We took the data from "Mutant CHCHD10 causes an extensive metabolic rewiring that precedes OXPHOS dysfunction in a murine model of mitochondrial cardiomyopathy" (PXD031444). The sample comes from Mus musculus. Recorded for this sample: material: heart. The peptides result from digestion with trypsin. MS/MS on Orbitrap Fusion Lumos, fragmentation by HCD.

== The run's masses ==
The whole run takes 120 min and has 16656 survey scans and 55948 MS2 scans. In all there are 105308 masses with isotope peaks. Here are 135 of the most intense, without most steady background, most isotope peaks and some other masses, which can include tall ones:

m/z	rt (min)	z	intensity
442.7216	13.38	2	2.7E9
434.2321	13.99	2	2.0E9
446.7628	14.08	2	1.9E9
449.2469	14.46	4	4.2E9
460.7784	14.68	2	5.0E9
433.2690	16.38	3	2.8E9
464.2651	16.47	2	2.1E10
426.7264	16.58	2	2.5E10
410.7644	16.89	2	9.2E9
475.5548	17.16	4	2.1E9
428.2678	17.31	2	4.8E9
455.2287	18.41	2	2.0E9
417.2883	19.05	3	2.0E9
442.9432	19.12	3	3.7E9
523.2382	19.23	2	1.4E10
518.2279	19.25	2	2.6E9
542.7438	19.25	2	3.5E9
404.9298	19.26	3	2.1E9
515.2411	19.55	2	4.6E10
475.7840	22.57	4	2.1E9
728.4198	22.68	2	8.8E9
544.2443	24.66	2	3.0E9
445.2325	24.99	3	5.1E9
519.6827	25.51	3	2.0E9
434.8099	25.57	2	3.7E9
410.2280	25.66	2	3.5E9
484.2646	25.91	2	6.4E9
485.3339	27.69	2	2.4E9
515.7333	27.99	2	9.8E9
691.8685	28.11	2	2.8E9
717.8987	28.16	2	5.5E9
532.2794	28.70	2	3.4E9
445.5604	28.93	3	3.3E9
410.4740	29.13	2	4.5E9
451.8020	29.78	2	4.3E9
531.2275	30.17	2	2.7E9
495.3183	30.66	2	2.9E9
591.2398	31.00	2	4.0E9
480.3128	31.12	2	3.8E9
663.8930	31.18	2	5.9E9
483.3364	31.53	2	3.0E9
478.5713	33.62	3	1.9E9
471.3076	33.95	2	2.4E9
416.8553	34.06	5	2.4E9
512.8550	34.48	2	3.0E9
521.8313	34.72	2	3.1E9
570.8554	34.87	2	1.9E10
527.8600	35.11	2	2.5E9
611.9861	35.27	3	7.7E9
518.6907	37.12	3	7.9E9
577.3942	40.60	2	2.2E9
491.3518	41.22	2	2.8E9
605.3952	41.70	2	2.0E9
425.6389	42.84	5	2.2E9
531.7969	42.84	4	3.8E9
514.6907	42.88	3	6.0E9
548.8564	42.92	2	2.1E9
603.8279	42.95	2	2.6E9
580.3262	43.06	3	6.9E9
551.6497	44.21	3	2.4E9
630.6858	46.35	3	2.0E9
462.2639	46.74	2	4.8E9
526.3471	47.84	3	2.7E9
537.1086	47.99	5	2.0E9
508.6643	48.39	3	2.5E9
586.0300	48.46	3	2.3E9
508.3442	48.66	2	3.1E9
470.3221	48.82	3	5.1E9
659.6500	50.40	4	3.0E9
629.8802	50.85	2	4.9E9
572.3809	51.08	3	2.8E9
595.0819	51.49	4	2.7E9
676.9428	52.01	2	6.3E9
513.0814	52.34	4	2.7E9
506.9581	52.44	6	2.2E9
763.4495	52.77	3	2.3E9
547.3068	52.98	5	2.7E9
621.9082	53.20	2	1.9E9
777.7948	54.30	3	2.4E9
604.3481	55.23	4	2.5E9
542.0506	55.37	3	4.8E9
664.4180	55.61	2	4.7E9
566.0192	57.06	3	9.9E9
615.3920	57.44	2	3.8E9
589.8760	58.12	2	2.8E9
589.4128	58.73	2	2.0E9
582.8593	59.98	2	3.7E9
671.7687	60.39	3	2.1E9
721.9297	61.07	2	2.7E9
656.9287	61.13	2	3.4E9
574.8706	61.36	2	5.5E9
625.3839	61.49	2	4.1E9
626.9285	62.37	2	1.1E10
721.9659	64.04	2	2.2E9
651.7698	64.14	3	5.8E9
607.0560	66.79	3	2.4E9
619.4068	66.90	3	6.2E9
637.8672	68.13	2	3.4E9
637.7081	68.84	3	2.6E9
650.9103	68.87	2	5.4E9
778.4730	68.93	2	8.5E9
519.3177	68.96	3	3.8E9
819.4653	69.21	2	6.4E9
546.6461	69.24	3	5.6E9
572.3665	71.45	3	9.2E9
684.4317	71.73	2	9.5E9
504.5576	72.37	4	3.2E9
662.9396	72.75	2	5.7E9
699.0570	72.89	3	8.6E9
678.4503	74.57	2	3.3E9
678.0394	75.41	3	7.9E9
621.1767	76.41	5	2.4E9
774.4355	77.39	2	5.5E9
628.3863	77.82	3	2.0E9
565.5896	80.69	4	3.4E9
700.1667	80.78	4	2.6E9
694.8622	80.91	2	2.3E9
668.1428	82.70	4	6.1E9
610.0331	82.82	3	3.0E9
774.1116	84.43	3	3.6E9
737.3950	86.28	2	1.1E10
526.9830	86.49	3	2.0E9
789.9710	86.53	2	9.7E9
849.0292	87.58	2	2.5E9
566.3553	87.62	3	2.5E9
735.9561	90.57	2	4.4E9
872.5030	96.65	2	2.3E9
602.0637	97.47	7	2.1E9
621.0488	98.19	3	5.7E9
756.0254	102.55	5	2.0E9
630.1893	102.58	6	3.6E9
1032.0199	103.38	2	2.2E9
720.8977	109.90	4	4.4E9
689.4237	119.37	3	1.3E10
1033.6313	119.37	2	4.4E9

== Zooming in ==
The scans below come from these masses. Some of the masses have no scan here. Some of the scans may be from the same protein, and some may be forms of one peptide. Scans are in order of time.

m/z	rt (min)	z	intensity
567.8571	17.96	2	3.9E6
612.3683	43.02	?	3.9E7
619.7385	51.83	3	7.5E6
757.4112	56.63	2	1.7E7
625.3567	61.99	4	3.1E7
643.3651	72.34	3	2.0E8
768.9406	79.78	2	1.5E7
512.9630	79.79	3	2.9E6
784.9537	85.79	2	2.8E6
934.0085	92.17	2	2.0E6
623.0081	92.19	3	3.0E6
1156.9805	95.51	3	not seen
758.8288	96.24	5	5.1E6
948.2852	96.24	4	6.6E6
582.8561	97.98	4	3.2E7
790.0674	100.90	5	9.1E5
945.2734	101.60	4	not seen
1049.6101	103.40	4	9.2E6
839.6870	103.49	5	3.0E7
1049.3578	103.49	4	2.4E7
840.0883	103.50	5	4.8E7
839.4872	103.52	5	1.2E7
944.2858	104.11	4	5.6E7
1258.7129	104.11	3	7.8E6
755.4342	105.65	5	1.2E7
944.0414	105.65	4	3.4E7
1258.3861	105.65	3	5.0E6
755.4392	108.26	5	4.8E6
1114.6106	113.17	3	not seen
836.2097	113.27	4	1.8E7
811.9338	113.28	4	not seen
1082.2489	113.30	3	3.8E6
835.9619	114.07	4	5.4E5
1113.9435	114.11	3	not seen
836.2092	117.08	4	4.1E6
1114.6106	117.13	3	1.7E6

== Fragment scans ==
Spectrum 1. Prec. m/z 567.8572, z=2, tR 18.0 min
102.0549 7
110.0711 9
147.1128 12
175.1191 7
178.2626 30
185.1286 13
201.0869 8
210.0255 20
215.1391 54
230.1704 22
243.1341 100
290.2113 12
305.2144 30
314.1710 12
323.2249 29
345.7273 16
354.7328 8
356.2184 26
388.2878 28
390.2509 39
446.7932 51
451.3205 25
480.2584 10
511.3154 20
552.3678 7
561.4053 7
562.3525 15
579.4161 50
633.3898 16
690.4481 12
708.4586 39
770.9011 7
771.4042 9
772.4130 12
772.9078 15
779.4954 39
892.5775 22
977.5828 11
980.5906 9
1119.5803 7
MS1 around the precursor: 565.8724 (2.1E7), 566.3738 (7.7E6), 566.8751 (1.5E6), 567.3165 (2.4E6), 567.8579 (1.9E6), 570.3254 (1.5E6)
Peptide candidates:
1) [+42.0106]-GTLLSVAK[+304.2071] (toss-up)
Protein: Myb/SANT-like DNA-binding domain-containing protein (Zscan29, Q8BGW7), if the peptide is right
Peak assignments: 451.32 y1+, 708.46 y4+, 354.73 y4++, 201.09 b2+, 314.17 b3+, 690.45 y4-H2O+, 345.73 y4-H2O++, 305.21 tag ion

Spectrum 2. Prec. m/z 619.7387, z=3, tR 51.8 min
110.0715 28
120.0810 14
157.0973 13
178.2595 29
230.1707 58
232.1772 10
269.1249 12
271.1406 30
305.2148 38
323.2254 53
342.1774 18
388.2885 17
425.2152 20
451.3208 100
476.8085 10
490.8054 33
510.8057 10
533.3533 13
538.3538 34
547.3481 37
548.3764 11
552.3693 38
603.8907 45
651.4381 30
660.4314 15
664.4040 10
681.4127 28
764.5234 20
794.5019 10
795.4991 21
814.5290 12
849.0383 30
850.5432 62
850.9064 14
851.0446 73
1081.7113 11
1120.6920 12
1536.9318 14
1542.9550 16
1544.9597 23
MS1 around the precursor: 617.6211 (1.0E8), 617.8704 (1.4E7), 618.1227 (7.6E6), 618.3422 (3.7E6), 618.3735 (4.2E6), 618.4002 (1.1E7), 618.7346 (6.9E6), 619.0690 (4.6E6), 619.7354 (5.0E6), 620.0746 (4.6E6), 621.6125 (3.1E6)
Peptide candidates:
1) [+304.2071]-K[+304.2071]NELLLSK[+304.2071] (near certain)
Protein: Coiled-coil domain-containing protein 93 (Ccdc93, Q7TQK5)
Peak assignments: 451.32 y1+, 538.35 y2+, 651.44 y3+, 764.52 y4+, 1120.69 y7+, 490.81 b3++, 547.35 b4++, 603.89 b5++, 660.43 b6++, 305.21 tag ion

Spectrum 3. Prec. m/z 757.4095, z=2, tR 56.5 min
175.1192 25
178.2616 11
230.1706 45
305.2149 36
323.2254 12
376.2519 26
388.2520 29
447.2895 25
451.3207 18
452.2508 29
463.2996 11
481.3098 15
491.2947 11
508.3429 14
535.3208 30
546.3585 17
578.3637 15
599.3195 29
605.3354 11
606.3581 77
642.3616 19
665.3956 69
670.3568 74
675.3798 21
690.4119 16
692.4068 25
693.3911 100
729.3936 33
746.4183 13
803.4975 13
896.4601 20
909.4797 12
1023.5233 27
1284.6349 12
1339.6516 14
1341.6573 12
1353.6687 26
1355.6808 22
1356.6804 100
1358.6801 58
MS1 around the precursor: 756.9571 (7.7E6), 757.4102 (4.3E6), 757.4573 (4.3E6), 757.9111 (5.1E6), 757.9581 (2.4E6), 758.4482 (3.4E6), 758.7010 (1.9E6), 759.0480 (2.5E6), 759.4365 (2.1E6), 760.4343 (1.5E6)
Peptide candidates:
1) [+304.2071]-WNYGALSSGVR (very likely)
Protein: Ig gamma-3 chain C region (P03987)
Peak assignments: 175.12 y1+, 746.42 y8+, 909.48 y9+, 1023.52 y10+, 491.29 b1+, 605.34 b2+, 896.46 b5+, 729.39 y8-NH3+, 463.30 a1+, 305.21 tag ion

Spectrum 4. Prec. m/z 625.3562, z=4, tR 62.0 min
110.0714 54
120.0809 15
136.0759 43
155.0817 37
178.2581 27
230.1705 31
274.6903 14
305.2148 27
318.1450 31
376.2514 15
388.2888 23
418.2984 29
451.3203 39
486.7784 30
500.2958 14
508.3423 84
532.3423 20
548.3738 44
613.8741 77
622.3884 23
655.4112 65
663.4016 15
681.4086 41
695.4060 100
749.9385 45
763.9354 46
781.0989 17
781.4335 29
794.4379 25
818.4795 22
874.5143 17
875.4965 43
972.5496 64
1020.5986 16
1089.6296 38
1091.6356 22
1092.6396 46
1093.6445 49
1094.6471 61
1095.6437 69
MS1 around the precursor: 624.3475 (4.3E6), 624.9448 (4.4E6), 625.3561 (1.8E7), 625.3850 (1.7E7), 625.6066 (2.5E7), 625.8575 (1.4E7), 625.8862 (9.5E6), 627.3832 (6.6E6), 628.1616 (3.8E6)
Peptide candidates:
1) [+304.2071]-INFDK[+304.2071]YHPGYFGK[+304.2071] (near certain)
Protein: Large ribosomal subunit protein uL15 (Rpl27a, P14115)
Peak assignments: 451.32 y1+, 508.34 y2+, 655.41 y3+, 818.48 y4+, 875.50 y5+, 972.55 y6+, 486.78 y6++, 418.30 b1+, 532.34 b2+, 794.44 b4+, 613.87 b5++, 695.41 b6++, 763.94 b7++, 155.08 int(PG), 318.15 int(PGY), 110.07 Imm-H, 120.08 Imm-F, 136.08 Imm-Y, 305.21 tag ion

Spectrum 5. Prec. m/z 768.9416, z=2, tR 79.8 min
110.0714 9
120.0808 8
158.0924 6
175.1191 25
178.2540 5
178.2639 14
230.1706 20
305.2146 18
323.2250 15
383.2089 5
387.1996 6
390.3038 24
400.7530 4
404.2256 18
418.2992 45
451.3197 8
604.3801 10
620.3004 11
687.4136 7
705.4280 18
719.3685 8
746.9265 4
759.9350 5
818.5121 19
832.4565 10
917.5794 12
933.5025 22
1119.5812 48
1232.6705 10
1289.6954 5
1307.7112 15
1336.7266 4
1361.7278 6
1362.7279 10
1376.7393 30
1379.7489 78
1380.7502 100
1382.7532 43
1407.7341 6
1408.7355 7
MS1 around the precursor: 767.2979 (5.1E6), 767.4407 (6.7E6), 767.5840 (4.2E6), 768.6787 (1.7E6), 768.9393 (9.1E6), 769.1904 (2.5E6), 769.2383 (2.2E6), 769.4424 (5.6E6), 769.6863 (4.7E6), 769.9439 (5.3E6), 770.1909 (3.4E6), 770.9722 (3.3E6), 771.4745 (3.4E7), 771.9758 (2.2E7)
Peptide candidates:
1) [+304.2071]-LWTLVSEQTR (near certain)
Protein: Large ribosomal subunit protein uL15 (Rpl27a, P14115)
Peak assignments: 175.12 y1+, 404.23 y3+, 620.30 y5+, 719.37 y6+, 832.46 y7+, 933.50 y8+, 1119.58 y9+, 418.30 b1+, 604.38 b2+, 705.43 b3+, 818.51 b4+, 917.58 b5+, 158.09 y1-NH3+, 387.20 y3-NH3+, 687.41 b3-H2O+, 390.30 a1+, 759.94 parent-H2O++, 305.21 tag ion

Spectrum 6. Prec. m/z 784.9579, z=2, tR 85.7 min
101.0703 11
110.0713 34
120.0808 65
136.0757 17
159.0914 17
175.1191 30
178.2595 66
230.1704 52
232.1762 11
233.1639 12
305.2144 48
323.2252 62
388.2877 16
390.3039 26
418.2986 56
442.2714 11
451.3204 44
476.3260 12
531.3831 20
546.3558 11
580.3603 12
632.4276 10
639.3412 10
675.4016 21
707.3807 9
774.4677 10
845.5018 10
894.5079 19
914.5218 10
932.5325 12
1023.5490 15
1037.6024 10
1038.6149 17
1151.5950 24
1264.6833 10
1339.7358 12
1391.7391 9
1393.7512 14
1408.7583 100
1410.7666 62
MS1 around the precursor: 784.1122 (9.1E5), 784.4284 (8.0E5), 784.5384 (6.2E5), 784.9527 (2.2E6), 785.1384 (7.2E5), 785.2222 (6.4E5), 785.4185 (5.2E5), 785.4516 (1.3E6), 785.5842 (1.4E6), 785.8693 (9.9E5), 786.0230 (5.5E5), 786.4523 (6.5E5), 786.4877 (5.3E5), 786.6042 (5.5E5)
Peptide candidates:
1) [+304.2071]-LQEVASFITTR (very likely)
Protein: Thiamine-triphosphatase (Thtpa, Q8JZL3)
Peak assignments: 175.12 y1+, 894.51 y8+, 1023.55 y9+, 1151.60 y10+, 418.30 b1+, 546.36 b2+, 675.40 b3+, 774.47 b4+, 845.50 b5+, 932.53 b6+, 707.38 y6-NH3+, 914.52 b6-H2O+, 390.30 a1+, 101.07 Imm-Q, 120.08 Imm-F, 305.21 tag ion

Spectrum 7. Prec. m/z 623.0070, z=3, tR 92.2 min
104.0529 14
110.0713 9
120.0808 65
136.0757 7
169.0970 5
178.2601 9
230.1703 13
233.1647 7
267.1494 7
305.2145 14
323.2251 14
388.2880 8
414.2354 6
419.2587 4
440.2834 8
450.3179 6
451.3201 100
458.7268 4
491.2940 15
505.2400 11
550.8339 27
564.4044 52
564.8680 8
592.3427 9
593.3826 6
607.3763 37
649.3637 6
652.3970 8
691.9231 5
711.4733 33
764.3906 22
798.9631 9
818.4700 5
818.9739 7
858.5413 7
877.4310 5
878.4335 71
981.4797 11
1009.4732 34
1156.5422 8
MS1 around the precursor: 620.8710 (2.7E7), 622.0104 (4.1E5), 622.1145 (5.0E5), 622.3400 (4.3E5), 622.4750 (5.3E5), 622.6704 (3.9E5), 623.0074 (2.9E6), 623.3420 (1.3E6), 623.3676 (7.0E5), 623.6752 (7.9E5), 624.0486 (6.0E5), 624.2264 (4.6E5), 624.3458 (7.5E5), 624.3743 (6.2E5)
Peptide candidates:
1) [+304.2071]-WTGDNMFFIK[+304.2071] (near certain)
Protein: Oxidation resistance protein 1 (Oxr1, Q4KMM3)
Peak assignments: 451.32 y1+, 564.40 y2+, 711.47 y3+, 858.54 y4+, 491.29 b1+, 592.34 b2+, 649.36 b3+, 764.39 b4+, 878.43 b5+, 1009.47 b6+, 1156.54 b7+, 981.48 a6+, 104.05 Imm-M, 120.08 Imm-F, 305.21 tag ion

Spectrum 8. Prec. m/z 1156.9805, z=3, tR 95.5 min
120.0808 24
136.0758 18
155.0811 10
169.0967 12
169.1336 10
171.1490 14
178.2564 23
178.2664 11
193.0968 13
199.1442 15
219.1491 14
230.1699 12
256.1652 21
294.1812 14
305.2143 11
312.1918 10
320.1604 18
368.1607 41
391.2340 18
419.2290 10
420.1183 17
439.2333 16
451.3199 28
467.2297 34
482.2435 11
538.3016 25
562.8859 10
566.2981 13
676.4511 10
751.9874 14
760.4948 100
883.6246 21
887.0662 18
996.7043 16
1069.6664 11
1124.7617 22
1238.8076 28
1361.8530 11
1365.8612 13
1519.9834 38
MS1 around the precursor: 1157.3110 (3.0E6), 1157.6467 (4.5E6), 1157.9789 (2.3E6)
Peptide candidates:
1) VVGYFVSGC[+57.0215]DPTIMGIGPVPAINGALK[+304.2071]K[+304.2071] (very likely)
Protein: 3-ketoacyl-CoA thiolase, mitochondrial (Acaa2, Q8BWT1)
Peak assignments: 451.32 y1+, 883.62 y2+, 996.70 y3+, 1124.76 y5+, 562.89 y5++, 1238.81 y6+, 676.45 y7++, 1519.98 y9+, 760.49 y9++, 887.07 y12++, 199.14 b2+, 256.17 b3+, 419.23 b4+, 566.30 b5+, 751.99 y9-NH3++, 171.15 a2+, 391.23 a4+, 538.30 a5+, 155.08 int(GP), 169.10 int(PA), 294.18 int(PVP), 312.19 int(PTI), 320.16 int(VGY), 368.16 int(GYF), 420.12 int(SGC[+57.0215]D), 467.23 int(VGYF), 120.08 Imm-F, 136.08 Imm-Y, 305.21 tag ion

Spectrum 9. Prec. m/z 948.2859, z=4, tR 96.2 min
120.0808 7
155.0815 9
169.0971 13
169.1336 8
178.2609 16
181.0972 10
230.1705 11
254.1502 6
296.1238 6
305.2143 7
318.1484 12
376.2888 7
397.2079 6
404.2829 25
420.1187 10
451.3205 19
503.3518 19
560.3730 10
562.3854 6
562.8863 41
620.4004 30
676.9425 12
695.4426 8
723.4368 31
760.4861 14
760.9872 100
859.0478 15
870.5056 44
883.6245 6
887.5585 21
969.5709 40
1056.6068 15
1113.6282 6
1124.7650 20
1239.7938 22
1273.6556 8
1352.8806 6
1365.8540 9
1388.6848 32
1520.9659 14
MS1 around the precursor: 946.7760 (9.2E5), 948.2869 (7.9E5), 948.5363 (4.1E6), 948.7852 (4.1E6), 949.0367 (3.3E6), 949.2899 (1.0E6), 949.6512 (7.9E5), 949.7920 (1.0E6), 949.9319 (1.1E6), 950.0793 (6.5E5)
Against scan 8, this peptide measures about 321.19 Da heavier. The peaks in common include that scan's y1+, y2+, y5+ and y5++.
Peptide candidates:
1) [+304.2071]-VVGYFVSGC[+57.0215]DPTIM[+15.9949]GIGPVPAIN[+0.9840]GALK[+304.2071]K[+304.2071] (very likely)
2) [+304.2071]-VVGYFVSGC[+57.0215]DP[+15.9949]TIMGIGPVPAIN[+0.9840]GALK[+304.2071]K[+304.2071] (long shot)
The site of the modification is ambiguous.
Protein: 3-ketoacyl-CoA thiolase, mitochondrial (Acaa2, Q8BWT1)
Peak assignments under the best match: 451.32 y1+, 883.62 y2+, 1124.77 y5+, 562.89 y5++, 1239.79 y6+, 620.40 y6++, 1352.88 y7+, 676.94 y7++, 1520.97 y9+, 760.99 y9++, 859.05 y11++, 887.56 y12++, 404.28 b1+, 503.35 b2+, 560.37 b3+, 723.44 b4+, 870.51 b5+, 969.57 b6+, 1056.61 b7+, 1113.63 b8+, 1273.66 b9+, 1388.68 b10+, 376.29 a1+, 695.44 a4+, 155.08 int(GP), 169.10 int(PA), 254.15 int(GPV), 318.15 int(IM[+15.9949]G), 397.21 int(PAIN[+0.9840]), 420.12 int(SGC[+57.0215]D), 120.08 Imm-F, 305.21 tag ion

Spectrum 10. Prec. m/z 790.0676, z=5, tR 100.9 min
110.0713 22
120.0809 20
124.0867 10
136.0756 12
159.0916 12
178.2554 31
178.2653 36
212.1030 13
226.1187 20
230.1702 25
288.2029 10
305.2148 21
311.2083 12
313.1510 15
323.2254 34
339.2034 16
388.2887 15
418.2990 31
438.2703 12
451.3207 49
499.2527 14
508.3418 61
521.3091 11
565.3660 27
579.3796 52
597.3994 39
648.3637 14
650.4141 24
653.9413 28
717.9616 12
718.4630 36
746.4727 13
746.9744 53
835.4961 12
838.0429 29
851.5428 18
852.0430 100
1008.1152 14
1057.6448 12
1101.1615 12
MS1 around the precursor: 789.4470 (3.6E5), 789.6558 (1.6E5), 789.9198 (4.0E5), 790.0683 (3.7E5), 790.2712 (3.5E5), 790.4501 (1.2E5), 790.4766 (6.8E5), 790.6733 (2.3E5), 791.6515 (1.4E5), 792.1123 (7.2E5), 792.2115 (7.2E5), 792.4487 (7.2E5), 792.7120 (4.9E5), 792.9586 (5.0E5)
Peptide candidates:
1) [+304.2071]-LFPVK[+304.2071]LEGPLPASGVSPGAIVTVTATGQAAGK[+304.2071] (very likely)
Protein: Iron-sulfur cluster assembly factor IBA57, mitochondrial (Iba57, Q8CAK1)
Peak assignments: 451.32 y1+, 508.34 y2+, 579.38 y3+, 650.41 y4+, 835.50 y6+, 418.30 b1+, 565.37 b2+, 597.40 b5++, 653.94 b6++, 718.46 b7++, 746.97 b8++, 852.04 b10++, 1008.12 b14++, 1057.64 b15++, 1101.16 b16++, 226.12 int(PGA), 313.15 int(PASG), 339.20 int(PGAI), 438.27 int(PGAIV), 499.25 int(PASGVS), 120.08 Imm-F, 305.21 tag ion

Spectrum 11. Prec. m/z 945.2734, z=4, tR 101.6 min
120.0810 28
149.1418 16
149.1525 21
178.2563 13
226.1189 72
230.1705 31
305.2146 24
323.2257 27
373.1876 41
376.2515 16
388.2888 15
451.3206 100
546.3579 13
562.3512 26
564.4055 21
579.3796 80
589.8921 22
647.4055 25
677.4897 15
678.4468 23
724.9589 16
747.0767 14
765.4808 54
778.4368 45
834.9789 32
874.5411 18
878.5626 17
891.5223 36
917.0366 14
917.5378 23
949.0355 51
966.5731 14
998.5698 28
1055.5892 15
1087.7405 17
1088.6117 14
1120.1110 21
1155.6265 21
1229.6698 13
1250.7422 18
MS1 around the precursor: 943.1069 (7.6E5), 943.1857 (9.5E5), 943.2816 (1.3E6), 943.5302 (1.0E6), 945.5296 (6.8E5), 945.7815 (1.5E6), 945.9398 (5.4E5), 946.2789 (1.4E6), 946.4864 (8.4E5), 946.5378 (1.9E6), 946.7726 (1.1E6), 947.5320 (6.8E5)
Peptide candidates:
1) [+304.2071]-AGLSLK[+304.2071]DM[+15.9949]DLIDVNEAFAPQFLSVQK[+304.2071] (very likely)
Protein: 3-ketoacyl-CoA thiolase, mitochondrial (Acaa2, Q8BWT1)
Peak assignments: 451.32 y1+, 579.38 y2+, 678.45 y3+, 765.48 y4+, 878.56 y5+, 1250.74 y8+, 376.25 b1+, 546.36 b3+, 589.89 b6++, 647.41 b7++, 778.44 b9++, 834.98 b10++, 891.52 b11++, 949.04 b12++, 998.57 b13++, 1055.59 b14++, 1120.11 b15++, 1155.63 b16++, 562.35 y2-NH3+, 226.12 int(PQ), 373.19 int(PQF), 120.08 Imm-F, 305.21 tag ion

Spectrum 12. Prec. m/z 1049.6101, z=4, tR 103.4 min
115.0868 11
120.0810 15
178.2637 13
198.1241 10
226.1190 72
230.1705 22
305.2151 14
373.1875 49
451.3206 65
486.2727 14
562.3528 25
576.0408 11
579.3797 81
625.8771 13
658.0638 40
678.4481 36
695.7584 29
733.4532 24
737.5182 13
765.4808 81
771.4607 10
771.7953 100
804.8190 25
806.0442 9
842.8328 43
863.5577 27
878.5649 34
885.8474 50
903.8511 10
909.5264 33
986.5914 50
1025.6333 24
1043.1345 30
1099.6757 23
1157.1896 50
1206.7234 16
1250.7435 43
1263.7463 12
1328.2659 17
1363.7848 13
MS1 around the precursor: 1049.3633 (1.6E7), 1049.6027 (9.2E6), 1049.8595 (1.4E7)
Peptide candidates:
1) [+304.2071]-K[+304.2071]AGLSLK[+304.2071]DMDLIDVNEAFAPQFLSVQK[+304.2071] isolated at M+1 (near certain)
Protein: 3-ketoacyl-CoA thiolase, mitochondrial (Acaa2, Q8BWT1)
Peak assignments: 451.32 y1+, 579.38 y2+, 678.45 y3+, 765.48 y4+, 878.56 y5+, 1025.63 y6+, 1250.74 y8+, 625.88 y8++, 737.52 b1+, 806.04 b7++, 863.56 b8++, 576.04 b8+++, 986.59 b10++, 658.06 b10+++, 1043.13 b11++, 695.76 b11+++, 1099.68 b12++, 733.45 b12+++, 1157.19 b13++, 771.80 b13+++, 1206.72 b14++, 804.82 b14+++, 1263.75 b15++, 842.83 b15+++, 1328.27 b16++, 885.85 b16+++, 1363.78 b17++, 909.53 b17+++, 562.35 y2-NH3+, 198.12 int(PQ-CO), 226.12 int(PQ), 373.19 int(PQF), 486.27 int(PQFL), 120.08 Imm-F, 305.22 tag ion

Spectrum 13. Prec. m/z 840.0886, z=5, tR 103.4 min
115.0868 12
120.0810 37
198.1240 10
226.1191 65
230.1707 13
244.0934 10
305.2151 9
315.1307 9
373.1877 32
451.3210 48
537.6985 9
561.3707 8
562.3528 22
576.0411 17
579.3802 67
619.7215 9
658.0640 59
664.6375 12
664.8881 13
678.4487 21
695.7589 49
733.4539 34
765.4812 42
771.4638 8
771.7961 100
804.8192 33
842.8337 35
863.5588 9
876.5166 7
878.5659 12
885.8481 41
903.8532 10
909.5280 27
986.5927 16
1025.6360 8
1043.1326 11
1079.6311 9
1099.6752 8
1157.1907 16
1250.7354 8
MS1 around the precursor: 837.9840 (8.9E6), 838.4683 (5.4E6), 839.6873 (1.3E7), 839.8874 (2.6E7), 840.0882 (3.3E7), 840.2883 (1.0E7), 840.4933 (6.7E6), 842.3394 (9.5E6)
Peptide candidates:
1) [+304.2071]-K[+304.2071]AGLSLK[+304.2071]DMDLIDVNEAFAPQFLSVQK[+304.2071] isolated at M+2 (very likely)
Protein: 3-ketoacyl-CoA thiolase, mitochondrial (Acaa2, Q8BWT1)
Peak assignments: 451.32 y1+, 579.38 y2+, 678.45 y3+, 765.48 y4+, 878.57 y5+, 1025.64 y6+, 1250.74 y8+, 537.70 b7+++, 863.56 b8++, 576.04 b8+++, 619.72 b9+++, 986.59 b10++, 658.06 b10+++, 1043.13 b11++, 695.76 b11+++, 1099.68 b12++, 733.45 b12+++, 1157.19 b13++, 771.80 b13+++, 804.82 b14+++, 842.83 b15+++, 885.85 b16+++, 909.53 b17+++, 561.37 y2-H2O+, 562.35 y2-NH3+, 198.12 int(PQ-CO), 226.12 int(PQ), 244.09 int(NE), 315.13 int(NEA), 373.19 int(PQF), 120.08 Imm-F, 305.22 tag ion

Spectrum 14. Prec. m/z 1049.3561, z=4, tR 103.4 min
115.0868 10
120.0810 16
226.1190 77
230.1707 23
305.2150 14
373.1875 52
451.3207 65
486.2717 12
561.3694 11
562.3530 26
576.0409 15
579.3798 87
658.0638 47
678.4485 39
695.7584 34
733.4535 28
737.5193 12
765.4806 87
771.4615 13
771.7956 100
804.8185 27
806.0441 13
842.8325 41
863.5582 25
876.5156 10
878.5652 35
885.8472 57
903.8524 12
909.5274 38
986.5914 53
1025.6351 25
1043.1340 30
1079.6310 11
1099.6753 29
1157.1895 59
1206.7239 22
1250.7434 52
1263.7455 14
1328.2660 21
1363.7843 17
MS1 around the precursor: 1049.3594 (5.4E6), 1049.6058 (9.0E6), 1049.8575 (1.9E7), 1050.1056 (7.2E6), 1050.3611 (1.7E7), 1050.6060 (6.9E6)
Relative to scan 11, the neutral mass is about 416.33 Da heavier. Shared peaks include scan 11's y1+, y2+, y3+, y4+, y5+ and y8+. Shifted by that mass, divided by the ion's charge: that scan's b9++ to 986.59 (b10++ here), b10++ to 1043.13 (b11++ here), b11++ to 1099.68 (b12++ here), b12++ to 1157.19 (b13++ here), b13++ to 1206.72 (b14++ here).
Peptide candidates:
1) [+304.2071]-K[+304.2071]AGLSLK[+304.2071]DMDLIDVNEAFAPQFLSVQK[+304.2071] (near certain)
Protein: 3-ketoacyl-CoA thiolase, mitochondrial (Acaa2, Q8BWT1)
Peak assignments: 451.32 y1+, 579.38 y2+, 678.45 y3+, 765.48 y4+, 878.57 y5+, 1025.64 y6+, 1250.74 y8+, 737.52 b1+, 806.04 b7++, 863.56 b8++, 576.04 b8+++, 986.59 b10++, 658.06 b10+++, 1043.13 b11++, 695.76 b11+++, 1099.68 b12++, 733.45 b12+++, 1157.19 b13++, 771.80 b13+++, 1206.72 b14++, 804.82 b14+++, 1263.75 b15++, 842.83 b15+++, 1328.27 b16++, 885.85 b16+++, 1363.78 b17++, 909.53 b17+++, 561.37 y2-H2O+, 562.35 y2-NH3+, 226.12 int(PQ), 373.19 int(PQF), 486.27 int(PQFL), 120.08 Imm-F, 305.22 tag ion

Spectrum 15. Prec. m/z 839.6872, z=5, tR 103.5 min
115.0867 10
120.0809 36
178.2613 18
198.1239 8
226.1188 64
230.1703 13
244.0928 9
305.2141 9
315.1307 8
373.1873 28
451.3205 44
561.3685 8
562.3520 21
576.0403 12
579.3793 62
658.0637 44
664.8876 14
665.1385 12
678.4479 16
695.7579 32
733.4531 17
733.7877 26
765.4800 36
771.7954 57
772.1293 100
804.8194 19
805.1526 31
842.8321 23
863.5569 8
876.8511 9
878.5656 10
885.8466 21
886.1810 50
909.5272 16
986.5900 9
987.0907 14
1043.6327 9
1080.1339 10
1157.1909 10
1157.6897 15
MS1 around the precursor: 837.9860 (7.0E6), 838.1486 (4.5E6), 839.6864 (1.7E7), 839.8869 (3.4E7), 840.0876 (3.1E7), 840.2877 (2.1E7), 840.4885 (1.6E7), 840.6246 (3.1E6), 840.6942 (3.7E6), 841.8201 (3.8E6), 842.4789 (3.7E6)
The same neutral mass as scan 14, at another charge and at about the same time. The peaks in common include scan 14's b15+++, b16+++, b17+++, y1+, y2+, y3+, y4+ and y5+.
Peptide candidates:
1) [+304.2071]-K[+304.2071]AGLSLK[+304.2071]DMDLIDVNEAFAPQFLSVQK[+304.2071] (near certain)
Protein: 3-ketoacyl-CoA thiolase, mitochondrial (Acaa2, Q8BWT1)
Peak assignments: 451.32 y1+, 579.38 y2+, 678.45 y3+, 765.48 y4+, 878.57 y5+, 863.56 b8++, 576.04 b8+++, 986.59 b10++, 658.06 b10+++, 695.76 b11+++, 733.45 b12+++, 1157.19 b13++, 771.80 b13+++, 804.82 b14+++, 842.83 b15+++, 885.85 b16+++, 909.53 b17+++, 561.37 y2-H2O+, 562.35 y2-NH3+, 198.12 int(PQ-CO), 226.12 int(PQ), 244.09 int(NE), 315.13 int(NEA), 373.19 int(PQF), 120.08 Imm-F, 305.21 tag ion, 733.79 b12+++ iso1, 772.13 b13+++ iso1, 805.15 b14+++ iso1, 886.18 b16+++ iso1, 987.09 b10++ iso1, 1157.69 b13++ iso1

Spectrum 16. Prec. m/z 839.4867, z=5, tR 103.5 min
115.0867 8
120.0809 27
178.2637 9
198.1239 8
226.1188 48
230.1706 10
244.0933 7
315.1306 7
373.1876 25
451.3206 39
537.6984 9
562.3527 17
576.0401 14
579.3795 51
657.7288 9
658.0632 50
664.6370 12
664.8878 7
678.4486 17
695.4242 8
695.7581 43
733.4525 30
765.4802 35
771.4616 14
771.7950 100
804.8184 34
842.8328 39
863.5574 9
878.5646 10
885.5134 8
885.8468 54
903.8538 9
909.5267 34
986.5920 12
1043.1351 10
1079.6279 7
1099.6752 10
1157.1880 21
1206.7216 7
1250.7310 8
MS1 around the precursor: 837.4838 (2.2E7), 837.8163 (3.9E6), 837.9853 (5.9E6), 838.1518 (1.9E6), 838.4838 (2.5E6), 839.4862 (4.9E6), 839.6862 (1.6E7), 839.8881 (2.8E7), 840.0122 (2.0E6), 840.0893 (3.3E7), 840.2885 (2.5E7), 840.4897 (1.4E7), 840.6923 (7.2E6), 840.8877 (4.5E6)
Peptide candidates: unassigned

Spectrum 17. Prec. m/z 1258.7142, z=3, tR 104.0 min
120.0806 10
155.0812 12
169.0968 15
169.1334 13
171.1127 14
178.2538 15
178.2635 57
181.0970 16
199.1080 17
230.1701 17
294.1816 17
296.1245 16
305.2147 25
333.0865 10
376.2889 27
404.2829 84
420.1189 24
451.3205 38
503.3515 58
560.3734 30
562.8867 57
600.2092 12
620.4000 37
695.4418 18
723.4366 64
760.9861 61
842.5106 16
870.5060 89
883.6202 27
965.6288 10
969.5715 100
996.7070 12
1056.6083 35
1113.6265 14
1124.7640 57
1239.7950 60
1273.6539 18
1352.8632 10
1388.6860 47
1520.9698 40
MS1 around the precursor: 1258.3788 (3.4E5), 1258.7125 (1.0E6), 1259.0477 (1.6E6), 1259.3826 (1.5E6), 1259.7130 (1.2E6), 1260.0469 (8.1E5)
Relative to scan 9, this peptide measures about 15.99 Da lighter. Shared peaks include scan 9's y1+, y2+, y5+, y5++, y6+, y6++, y9+ and y9++.
Peptide candidates:
1) [+304.2071]-VVGYFVSGC[+57.0215]DPTIMGIGPVPAIN[+0.9840]GALK[+304.2071]K[+304.2071] (near certain)
Protein: 3-ketoacyl-CoA thiolase, mitochondrial (Acaa2, Q8BWT1)
Peak assignments: 451.32 y1+, 883.62 y2+, 996.71 y3+, 1124.76 y5+, 562.89 y5++, 1239.80 y6+, 620.40 y6++, 1520.97 y9+, 760.99 y9++, 404.28 b1+, 503.35 b2+, 560.37 b3+, 723.44 b4+, 870.51 b5+, 969.57 b6+, 1056.61 b7+, 1113.63 b8+, 1273.65 b9+, 1388.69 b10+, 376.29 a1+, 695.44 a4+, 842.51 a5+, 155.08 int(GP), 169.10 int(PA), 171.11 int(GI), 181.10 int(PT-H2O), 199.11 int(PT), 294.18 int(PVP), 333.09 int(GC[+57.0215]D), 420.12 int(SGC[+57.0215]D), 120.08 Imm-F, 305.21 tag ion

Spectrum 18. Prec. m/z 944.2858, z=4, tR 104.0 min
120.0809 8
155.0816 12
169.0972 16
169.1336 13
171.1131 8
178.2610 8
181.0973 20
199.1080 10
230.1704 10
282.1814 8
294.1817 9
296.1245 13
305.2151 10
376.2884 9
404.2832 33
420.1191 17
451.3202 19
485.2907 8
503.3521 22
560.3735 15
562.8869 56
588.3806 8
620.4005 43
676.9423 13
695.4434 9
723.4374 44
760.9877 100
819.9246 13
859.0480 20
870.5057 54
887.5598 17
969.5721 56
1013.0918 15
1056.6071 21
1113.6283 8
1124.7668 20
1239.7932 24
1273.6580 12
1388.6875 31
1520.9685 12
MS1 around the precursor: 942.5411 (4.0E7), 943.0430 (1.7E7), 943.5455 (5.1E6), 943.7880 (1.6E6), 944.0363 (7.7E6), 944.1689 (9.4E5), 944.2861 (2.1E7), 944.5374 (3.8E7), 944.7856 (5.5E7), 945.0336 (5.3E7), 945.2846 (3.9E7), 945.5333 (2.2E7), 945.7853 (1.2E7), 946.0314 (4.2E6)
The same neutral mass as scan 17, at another charge and at about the same time. Recurring here: scan 17's b10+, y1+, y5+, y5++, y6+, y6++, y9+ and y9++.
Peptide candidates:
1) [+304.2071]-VVGYFVSGC[+57.0215]DPTIMGIGPVPAIN[+0.9840]GALK[+304.2071]K[+304.2071] (near certain)
Protein: 3-ketoacyl-CoA thiolase, mitochondrial (Acaa2, Q8BWT1)
Peak assignments: 451.32 y1+, 1124.77 y5+, 562.89 y5++, 1239.79 y6+, 620.40 y6++, 676.94 y7++, 1520.97 y9+, 760.99 y9++, 859.05 y11++, 887.56 y12++, 404.28 b1+, 503.35 b2+, 560.37 b3+, 723.44 b4+, 870.51 b5+, 969.57 b6+, 1056.61 b7+, 1113.63 b8+, 1273.66 b9+, 1388.69 b10+, 376.29 a1+, 695.44 a4+, 155.08 int(GP), 169.10 int(PA), 171.11 int(GI), 181.10 int(PT-H2O), 199.11 int(PT), 282.18 int(PAI), 294.18 int(PVP), 420.12 int(SGC[+57.0215]D), 120.08 Imm-F, 305.22 tag ion

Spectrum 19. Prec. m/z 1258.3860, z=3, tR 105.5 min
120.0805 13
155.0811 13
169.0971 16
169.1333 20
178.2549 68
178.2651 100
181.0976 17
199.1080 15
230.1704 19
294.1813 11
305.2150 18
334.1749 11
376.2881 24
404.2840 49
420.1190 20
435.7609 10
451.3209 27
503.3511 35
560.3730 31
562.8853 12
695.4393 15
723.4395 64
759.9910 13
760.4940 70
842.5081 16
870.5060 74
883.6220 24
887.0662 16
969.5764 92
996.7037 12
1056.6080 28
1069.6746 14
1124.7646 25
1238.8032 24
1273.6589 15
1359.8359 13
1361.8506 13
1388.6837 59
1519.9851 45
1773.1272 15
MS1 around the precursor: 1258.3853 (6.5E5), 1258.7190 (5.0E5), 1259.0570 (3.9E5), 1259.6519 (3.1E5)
Relative to scan 8, this peptide measures about 304.22 Da heavier. Recurring here: scan 8's y2+, y3+, y5+, y5++, y6+, y9+, y9++ and y12++. Moved by the same mass: that scan's b2+ to 503.35, b3+ to 560.37, b4+ to 723.44, b5+ to 870.51.
Peptide candidates:
1) [+304.2071]-VVGYFVSGC[+57.0215]DPTIMGIGPVPAINGALK[+304.2071]K[+304.2071] (near certain)
Protein: 3-ketoacyl-CoA thiolase, mitochondrial (Acaa2, Q8BWT1)
Peak assignments: 451.32 y1+, 883.62 y2+, 996.70 y3+, 1124.76 y5+, 562.89 y5++, 1238.80 y6+, 1519.99 y9+, 760.49 y9++, 1773.13 y12+, 887.07 y12++, 404.28 b1+, 503.35 b2+, 560.37 b3+, 723.44 b4+, 870.51 b5+, 969.58 b6+, 1056.61 b7+, 1273.66 b9+, 1388.68 b10+, 376.29 a1+, 695.44 a4+, 842.51 a5+, 155.08 int(GP), 169.10 int(PA), 181.10 int(PT-H2O), 199.11 int(PT), 294.18 int(PVP), 334.17 int(FVS), 420.12 int(SGC[+57.0215]D), 120.08 Imm-F, 305.22 tag ion

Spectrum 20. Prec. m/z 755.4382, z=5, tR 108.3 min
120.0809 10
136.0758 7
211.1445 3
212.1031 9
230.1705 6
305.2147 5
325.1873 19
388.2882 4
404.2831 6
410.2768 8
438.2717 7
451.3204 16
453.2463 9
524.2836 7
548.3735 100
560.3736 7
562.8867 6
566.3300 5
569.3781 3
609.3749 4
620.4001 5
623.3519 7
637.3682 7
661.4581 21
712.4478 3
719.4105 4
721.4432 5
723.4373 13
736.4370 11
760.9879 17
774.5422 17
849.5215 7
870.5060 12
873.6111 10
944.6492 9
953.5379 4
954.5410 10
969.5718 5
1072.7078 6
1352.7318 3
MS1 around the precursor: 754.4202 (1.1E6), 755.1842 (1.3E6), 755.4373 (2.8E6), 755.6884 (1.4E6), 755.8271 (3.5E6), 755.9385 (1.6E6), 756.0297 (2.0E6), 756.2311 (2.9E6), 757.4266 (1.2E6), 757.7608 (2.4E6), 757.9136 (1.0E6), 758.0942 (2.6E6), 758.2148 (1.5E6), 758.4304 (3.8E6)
Same neutral mass as scan 19, at another charge, but 3 min later. The peaks in common include that scan's b1+, b3+, b4+, b5+, b6+, y1+ and y5++.
Peptide candidates:
1) [+304.2071]-VVGYFVSGC[+57.0215]DPTIMGIGPVPAINGALK[+304.2071]K[+304.2071] (very likely)
Protein: 3-ketoacyl-CoA thiolase, mitochondrial (Acaa2, Q8BWT1)
Peak assignments: 451.32 y1+, 562.89 y5++, 404.28 b1+, 560.37 b3+, 723.44 b4+, 870.51 b5+, 969.57 b6+, 120.08 Imm-F, 136.08 Imm-Y, 305.21 tag ion

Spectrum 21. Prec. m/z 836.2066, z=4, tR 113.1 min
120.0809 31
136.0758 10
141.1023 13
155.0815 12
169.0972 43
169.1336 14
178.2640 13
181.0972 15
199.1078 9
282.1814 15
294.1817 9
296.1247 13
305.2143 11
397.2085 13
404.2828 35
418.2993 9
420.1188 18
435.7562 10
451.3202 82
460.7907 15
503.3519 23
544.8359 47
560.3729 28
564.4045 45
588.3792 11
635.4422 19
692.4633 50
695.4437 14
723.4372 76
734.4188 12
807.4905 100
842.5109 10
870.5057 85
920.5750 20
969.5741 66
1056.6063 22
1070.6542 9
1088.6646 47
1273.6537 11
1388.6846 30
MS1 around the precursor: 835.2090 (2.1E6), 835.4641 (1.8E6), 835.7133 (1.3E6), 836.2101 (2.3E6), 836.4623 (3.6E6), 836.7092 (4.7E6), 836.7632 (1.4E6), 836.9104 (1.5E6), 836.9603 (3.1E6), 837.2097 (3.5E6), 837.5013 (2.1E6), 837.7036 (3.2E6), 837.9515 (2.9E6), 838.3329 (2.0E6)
Relative to scan 18, this peptide measures about 432.32 Da lighter. Recurring here: that scan's b3+, b4+, b5+, b6+, b7+, b9+, b10+ and y1+. Moved by the same mass, divided by the ion's charge: that scan's y5+ to 692.46 (y4+ here), y6+ to 807.49 (y5+ here), y7++ to 460.79 (y6++ here), y9+ to 1088.66 (y8+ here), y9++ to 544.84 (y8++ here).
Peptide candidates:
1) [+304.2071]-VVGYFVSGC[+57.0215]DPTIMGIGPVPAIN[+0.9840]GALK[+304.2071] (near certain)
Protein: 3-ketoacyl-CoA thiolase, mitochondrial (Acaa2, Q8BWT1)
Peak assignments: 451.32 y1+, 564.40 y2+, 635.44 y3+, 692.46 y4+, 807.49 y5+, 920.58 y6+, 460.79 y6++, 1088.66 y8+, 544.84 y8++, 404.28 b1+, 503.35 b2+, 560.37 b3+, 723.44 b4+, 870.51 b5+, 969.57 b6+, 1056.61 b7+, 1273.65 b9+, 1388.68 b10+, 695.44 a4+, 842.51 a5+, 141.10 int(PA-CO), 155.08 int(GP), 169.10 int(PA), 181.10 int(PT-H2O), 199.11 int(PT), 282.18 int(PAI), 294.18 int(PVP), 397.21 int(PAIN[+0.9840]), 420.12 int(SGC[+57.0215]D), 120.08 Imm-F, 136.08 Imm-Y, 305.21 tag ion

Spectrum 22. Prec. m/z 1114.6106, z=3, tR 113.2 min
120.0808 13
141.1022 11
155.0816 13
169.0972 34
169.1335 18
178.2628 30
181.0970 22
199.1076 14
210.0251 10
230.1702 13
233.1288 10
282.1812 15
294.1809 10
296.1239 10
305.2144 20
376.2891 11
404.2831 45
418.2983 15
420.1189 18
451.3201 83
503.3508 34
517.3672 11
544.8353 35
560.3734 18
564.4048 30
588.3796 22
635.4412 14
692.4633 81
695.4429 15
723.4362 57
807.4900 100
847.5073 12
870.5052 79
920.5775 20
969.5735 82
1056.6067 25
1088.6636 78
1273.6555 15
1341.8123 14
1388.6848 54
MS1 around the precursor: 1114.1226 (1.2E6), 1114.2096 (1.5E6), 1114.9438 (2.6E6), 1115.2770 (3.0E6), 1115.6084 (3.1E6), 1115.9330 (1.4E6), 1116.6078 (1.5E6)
Same neutral mass as scan 21, in a different charge state and at about the same time. Shared peaks include scan 21's y1+, y2+, y3+, y4+, y5+, y6+, y8+ and y8++.
Peptide candidates:
1) [+304.2071]-VVGYFVSGC[+57.0215]DPTIMGIGPVPAIN[+0.9840]GALK[+304.2071] (near certain)
Protein: 3-ketoacyl-CoA thiolase, mitochondrial (Acaa2, Q8BWT1)
Peak assignments: 451.32 y1+, 564.40 y2+, 635.44 y3+, 692.46 y4+, 807.49 y5+, 920.58 y6+, 1088.66 y8+, 544.84 y8++, 1341.81 y11+, 404.28 b1+, 503.35 b2+, 560.37 b3+, 723.44 b4+, 870.51 b5+, 969.57 b6+, 1056.61 b7+, 1273.66 b9+, 1388.68 b10+, 376.29 a1+, 695.44 a4+, 141.10 int(PA-CO), 155.08 int(GP), 169.10 int(PA), 181.10 int(PT-H2O), 199.11 int(PT), 282.18 int(PAI), 294.18 int(PVP), 420.12 int(SGC[+57.0215]D), 120.08 Imm-F, 305.21 tag ion

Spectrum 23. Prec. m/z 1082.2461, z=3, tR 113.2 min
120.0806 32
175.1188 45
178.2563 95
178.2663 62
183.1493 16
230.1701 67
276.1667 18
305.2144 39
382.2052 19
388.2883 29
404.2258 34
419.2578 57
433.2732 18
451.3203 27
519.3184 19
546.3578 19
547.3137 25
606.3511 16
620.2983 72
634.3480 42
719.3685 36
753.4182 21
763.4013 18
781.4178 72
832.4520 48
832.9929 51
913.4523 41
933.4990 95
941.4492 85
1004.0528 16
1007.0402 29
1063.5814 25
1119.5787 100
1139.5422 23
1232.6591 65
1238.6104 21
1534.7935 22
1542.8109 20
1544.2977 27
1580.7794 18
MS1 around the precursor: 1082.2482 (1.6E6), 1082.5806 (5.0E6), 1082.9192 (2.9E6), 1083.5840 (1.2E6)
Relative to scan 5, this peptide measures about 1707.85 Da heavier. Recurring here: that scan's y1+, y3+, y5+, y6+, y7+, y8+ and y9+.
Peptide candidates:
1) [+304.2071]-NQSFC[+57.0215]PTVNLDK[+304.2071]LWTLVSEQTR (near certain)
Protein: Large ribosomal subunit protein uL15 (Rpl27a, P14115)
Peak assignments: 175.12 y1+, 276.17 y2+, 404.23 y3+, 620.30 y5+, 719.37 y6+, 832.45 y7+, 933.50 y8+, 1119.58 y9+, 1232.66 y10+, 832.99 y11++, 1004.05 y14++, 419.26 b1+, 547.31 b2+, 634.35 b3+, 781.42 b4+, 941.45 b5+, 1139.54 b7+, 1238.61 b8+, 1580.78 b11+, 1007.04 b12++, 1063.58 b13++, 763.40 b4-H2O+, 519.32 a2+, 606.35 a3+, 753.42 a4+, 913.45 a5+, 120.08 Imm-F, 305.21 tag ion

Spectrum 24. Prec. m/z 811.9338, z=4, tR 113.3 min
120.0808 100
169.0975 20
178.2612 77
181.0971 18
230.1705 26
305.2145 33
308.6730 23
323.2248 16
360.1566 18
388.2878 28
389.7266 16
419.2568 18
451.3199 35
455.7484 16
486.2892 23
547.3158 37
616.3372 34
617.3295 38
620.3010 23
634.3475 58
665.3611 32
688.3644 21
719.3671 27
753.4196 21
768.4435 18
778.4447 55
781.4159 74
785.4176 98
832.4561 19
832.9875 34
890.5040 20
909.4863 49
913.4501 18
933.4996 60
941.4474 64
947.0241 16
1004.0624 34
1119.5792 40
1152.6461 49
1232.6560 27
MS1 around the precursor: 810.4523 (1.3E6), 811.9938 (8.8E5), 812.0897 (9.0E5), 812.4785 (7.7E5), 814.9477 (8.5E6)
Same neutral mass as scan 23, at another charge and at about the same time. Recurring here: scan 23's y5+, y6+, y7+, y8+, y9+, y10+, y11++ and y14++.
Peptide candidates:
1) [+304.2071]-NQSFC[+57.0215]PTVNLDK[+304.2071]LWTLVSEQTR (very likely)
Protein: Large ribosomal subunit protein uL15 (Rpl27a, P14115)
Peak assignments: 620.30 y5+, 719.37 y6+, 832.46 y7+, 933.50 y8+, 1119.58 y9+, 1232.66 y10+, 832.99 y11++, 890.50 y12++, 1004.06 y14++, 1152.65 y17++, 419.26 b1+, 547.32 b2+, 634.35 b3+, 781.42 b4+, 941.45 b5+, 616.34 b3-H2O+, 753.42 a4+, 913.45 a5+, 120.08 Imm-F, 305.21 tag ion

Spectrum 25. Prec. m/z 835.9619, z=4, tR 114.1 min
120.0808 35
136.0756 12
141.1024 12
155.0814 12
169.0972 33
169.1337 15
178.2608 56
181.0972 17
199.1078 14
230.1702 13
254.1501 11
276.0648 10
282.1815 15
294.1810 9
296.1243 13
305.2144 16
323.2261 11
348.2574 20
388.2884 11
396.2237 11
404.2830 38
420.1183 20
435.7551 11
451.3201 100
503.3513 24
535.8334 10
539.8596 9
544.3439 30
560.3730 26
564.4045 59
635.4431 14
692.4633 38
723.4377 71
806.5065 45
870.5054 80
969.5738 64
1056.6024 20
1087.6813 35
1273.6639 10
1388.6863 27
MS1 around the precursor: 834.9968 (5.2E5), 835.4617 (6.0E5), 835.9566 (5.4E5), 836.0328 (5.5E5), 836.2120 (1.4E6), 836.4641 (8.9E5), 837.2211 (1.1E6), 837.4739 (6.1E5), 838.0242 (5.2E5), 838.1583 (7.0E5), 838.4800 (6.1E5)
Relative to scan 21, the neutral mass is about 0.98 Da lighter. Recurring here: that scan's b6+, b7+, b9+, b10+, y1+, y2+, y3+ and y4+. Shifted by that mass, divided by the ion's charge: scan 21's y5+ to 806.51, y8+ to 1087.68, y8++ to 544.34.
Peptide candidates:
1) [+304.2071]-VVGYFVSGC[+57.0215]DPTIMGIGPVPAINGALK[+304.2071] (near certain)
Protein: 3-ketoacyl-CoA thiolase, mitochondrial (Acaa2, Q8BWT1)
Peak assignments: 451.32 y1+, 564.40 y2+, 635.44 y3+, 692.46 y4+, 806.51 y5+, 1087.68 y8+, 544.34 y8++, 404.28 b1+, 503.35 b2+, 560.37 b3+, 723.44 b4+, 870.51 b5+, 969.57 b6+, 1056.60 b7+, 1273.66 b9+, 1388.69 b10+, 535.83 y8-NH3++, 141.10 int(PA-CO), 155.08 int(GP), 169.10 int(PA), 181.10 int(PT-H2O), 199.11 int(PT), 254.15 int(GPV), 276.06 int(C[+57.0215]D), 282.18 int(PAI), 294.18 int(PVP), 396.22 int(PAIN), 420.12 int(SGC[+57.0215]D), 120.08 Imm-F, 136.08 Imm-Y, 305.21 tag ion

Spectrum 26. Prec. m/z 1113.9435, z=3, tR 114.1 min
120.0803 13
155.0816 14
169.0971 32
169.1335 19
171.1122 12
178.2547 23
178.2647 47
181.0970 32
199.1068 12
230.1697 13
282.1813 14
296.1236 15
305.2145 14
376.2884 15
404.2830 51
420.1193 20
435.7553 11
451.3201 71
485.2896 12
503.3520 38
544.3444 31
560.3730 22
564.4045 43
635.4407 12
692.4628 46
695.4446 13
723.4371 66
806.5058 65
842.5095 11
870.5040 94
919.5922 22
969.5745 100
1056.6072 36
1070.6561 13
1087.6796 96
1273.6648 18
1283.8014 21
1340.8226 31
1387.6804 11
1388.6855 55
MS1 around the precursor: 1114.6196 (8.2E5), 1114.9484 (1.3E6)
Peptide candidates: no peptide assigned

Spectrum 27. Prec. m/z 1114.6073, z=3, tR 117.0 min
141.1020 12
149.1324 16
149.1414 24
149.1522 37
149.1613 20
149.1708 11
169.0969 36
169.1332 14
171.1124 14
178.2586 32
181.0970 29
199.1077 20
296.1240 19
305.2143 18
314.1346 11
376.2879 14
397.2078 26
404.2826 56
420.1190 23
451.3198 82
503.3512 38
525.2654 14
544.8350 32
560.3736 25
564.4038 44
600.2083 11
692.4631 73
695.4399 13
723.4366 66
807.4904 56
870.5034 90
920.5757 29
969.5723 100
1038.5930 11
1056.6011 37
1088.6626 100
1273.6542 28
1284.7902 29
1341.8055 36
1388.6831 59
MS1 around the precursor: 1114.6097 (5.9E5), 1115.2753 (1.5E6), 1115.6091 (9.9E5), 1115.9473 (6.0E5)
The same neutral mass as scan 21, at another charge, but 4 min later. Shared peaks include scan 21's b10+, y1+, y2+, y4+, y5+, y6+, y8+ and y8++.
Peptide candidates:
1) [+304.2071]-VVGYFVSGC[+57.0215]DPTIMGIGPVPAIN[+0.9840]GALK[+304.2071] (near certain)
Protein: 3-ketoacyl-CoA thiolase, mitochondrial (Acaa2, Q8BWT1)
Peak assignments: 451.32 y1+, 564.40 y2+, 692.46 y4+, 807.49 y5+, 920.58 y6+, 1088.66 y8+, 544.84 y8++, 1284.79 y10+, 1341.81 y11+, 404.28 b1+, 503.35 b2+, 560.37 b3+, 723.44 b4+, 870.50 b5+, 969.57 b6+, 1056.60 b7+, 1273.65 b9+, 1388.68 b10+, 1038.59 b7-H2O+, 376.29 a1+, 695.44 a4+, 141.10 int(PA-CO), 169.10 int(PA), 171.11 int(GI), 181.10 int(PT-H2O), 199.11 int(PT), 296.12 int(DPT-H2O), 314.13 int(DPT), 397.21 int(PAIN[+0.9840]), 420.12 int(SGC[+57.0215]D), 525.27 int(PAIN[+0.9840]GA), 305.21 tag ion

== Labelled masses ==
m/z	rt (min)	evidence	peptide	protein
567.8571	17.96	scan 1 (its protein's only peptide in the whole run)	[+42.0106]-GTLLSVAK[+304.2071] (only a guess)	Zscan29, if the peptide is right (rests on one peptide)
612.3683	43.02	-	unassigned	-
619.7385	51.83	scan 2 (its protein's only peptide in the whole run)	[+304.2071]-K[+304.2071]NELLLSK[+304.2071]	Ccdc93 (rests on one peptide)
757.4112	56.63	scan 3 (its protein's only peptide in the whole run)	[+304.2071]-WNYGALSSGVR	Ig gamma-3 chain C region (P03987) (rests on one peptide)
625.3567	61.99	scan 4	[+304.2071]-INFDK[+304.2071]YHPGYFGK[+304.2071]	Rpl27a
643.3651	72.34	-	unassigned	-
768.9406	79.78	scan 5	[+304.2071]-LWTLVSEQTR	Rpl27a
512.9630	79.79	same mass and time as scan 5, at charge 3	[+304.2071]-LWTLVSEQTR	Rpl27a
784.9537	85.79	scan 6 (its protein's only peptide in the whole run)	[+304.2071]-LQEVASFITTR	Thtpa (rests on one peptide)
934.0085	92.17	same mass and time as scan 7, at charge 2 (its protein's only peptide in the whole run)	[+304.2071]-WTGDNMFFIK[+304.2071]	Oxr1 (rests on one peptide)
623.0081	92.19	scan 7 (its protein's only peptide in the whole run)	[+304.2071]-WTGDNMFFIK[+304.2071]	Oxr1 (rests on one peptide)
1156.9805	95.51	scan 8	VVGYFVSGC[+57.0215]DPTIMGIGPVPAINGALK[+304.2071]K[+304.2071]	Acaa2
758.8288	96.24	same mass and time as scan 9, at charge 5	[+304.2071]-VVGYFVSGC[+57.0215]DPTIM[+15.9949]GIGPVPAIN[+0.9840]GALK[+304.2071]K[+304.2071] (site uncertain)	Acaa2
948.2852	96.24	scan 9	[+304.2071]-VVGYFVSGC[+57.0215]DPTIM[+15.9949]GIGPVPAIN[+0.9840]GALK[+304.2071]K[+304.2071] (site uncertain)	Acaa2
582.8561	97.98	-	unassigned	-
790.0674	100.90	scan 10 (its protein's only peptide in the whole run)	[+304.2071]-LFPVK[+304.2071]LEGPLPASGVSPGAIVTVTATGQAAGK[+304.2071]	Iba57 (rests on one peptide)
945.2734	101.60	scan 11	[+304.2071]-AGLSLK[+304.2071]DM[+15.9949]DLIDVNEAFAPQFLSVQK[+304.2071]	Acaa2
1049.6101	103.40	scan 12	[+304.2071]-K[+304.2071]AGLSLK[+304.2071]DMDLIDVNEAFAPQFLSVQK[+304.2071] isolated at M+1	Acaa2
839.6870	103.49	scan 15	[+304.2071]-K[+304.2071]AGLSLK[+304.2071]DMDLIDVNEAFAPQFLSVQK[+304.2071]	Acaa2
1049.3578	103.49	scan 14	[+304.2071]-K[+304.2071]AGLSLK[+304.2071]DMDLIDVNEAFAPQFLSVQK[+304.2071]	Acaa2
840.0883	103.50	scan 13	[+304.2071]-K[+304.2071]AGLSLK[+304.2071]DMDLIDVNEAFAPQFLSVQK[+304.2071] isolated at M+2	Acaa2
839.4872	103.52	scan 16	unassigned	-
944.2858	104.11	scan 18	[+304.2071]-VVGYFVSGC[+57.0215]DPTIMGIGPVPAIN[+0.9840]GALK[+304.2071]K[+304.2071]	Acaa2
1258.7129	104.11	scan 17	[+304.2071]-VVGYFVSGC[+57.0215]DPTIMGIGPVPAIN[+0.9840]GALK[+304.2071]K[+304.2071]	Acaa2
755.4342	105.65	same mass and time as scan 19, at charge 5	[+304.2071]-VVGYFVSGC[+57.0215]DPTIMGIGPVPAINGALK[+304.2071]K[+304.2071]	Acaa2
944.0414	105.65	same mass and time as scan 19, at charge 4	[+304.2071]-VVGYFVSGC[+57.0215]DPTIMGIGPVPAINGALK[+304.2071]K[+304.2071]	Acaa2
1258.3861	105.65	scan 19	[+304.2071]-VVGYFVSGC[+57.0215]DPTIMGIGPVPAINGALK[+304.2071]K[+304.2071]	Acaa2
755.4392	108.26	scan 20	[+304.2071]-VVGYFVSGC[+57.0215]DPTIMGIGPVPAINGALK[+304.2071]K[+304.2071]	Acaa2
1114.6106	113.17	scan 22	[+304.2071]-VVGYFVSGC[+57.0215]DPTIMGIGPVPAIN[+0.9840]GALK[+304.2071]	Acaa2
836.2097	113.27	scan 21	[+304.2071]-VVGYFVSGC[+57.0215]DPTIMGIGPVPAIN[+0.9840]GALK[+304.2071]	Acaa2
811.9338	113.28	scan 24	[+304.2071]-NQSFC[+57.0215]PTVNLDK[+304.2071]LWTLVSEQTR	Rpl27a
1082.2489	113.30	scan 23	[+304.2071]-NQSFC[+57.0215]PTVNLDK[+304.2071]LWTLVSEQTR	Rpl27a
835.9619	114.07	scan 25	[+304.2071]-VVGYFVSGC[+57.0215]DPTIMGIGPVPAINGALK[+304.2071]	Acaa2
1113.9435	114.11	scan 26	unassigned	-
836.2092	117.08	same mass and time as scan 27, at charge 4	[+304.2071]-VVGYFVSGC[+57.0215]DPTIMGIGPVPAIN[+0.9840]GALK[+304.2071]	Acaa2
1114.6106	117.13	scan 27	[+304.2071]-VVGYFVSGC[+57.0215]DPTIMGIGPVPAIN[+0.9840]GALK[+304.2071]	Acaa2

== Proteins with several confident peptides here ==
- Scans 4, 5, 23 and 24: 3 peptides of Large ribosomal subunit protein uL15 (Rpl27a, P14115). These scans cover residues 43-55 and 66-87 of its 148 residues.
- Scans 8, 9, 11, 12, 13, 14, 15, 17, 18, 19, 20, 21, 22, 25 and 27: 4 peptides of 3-ketoacyl-CoA thiolase, mitochondrial (Acaa2, Q8BWT1). These scans cover residues 279-332 of its 397 residues.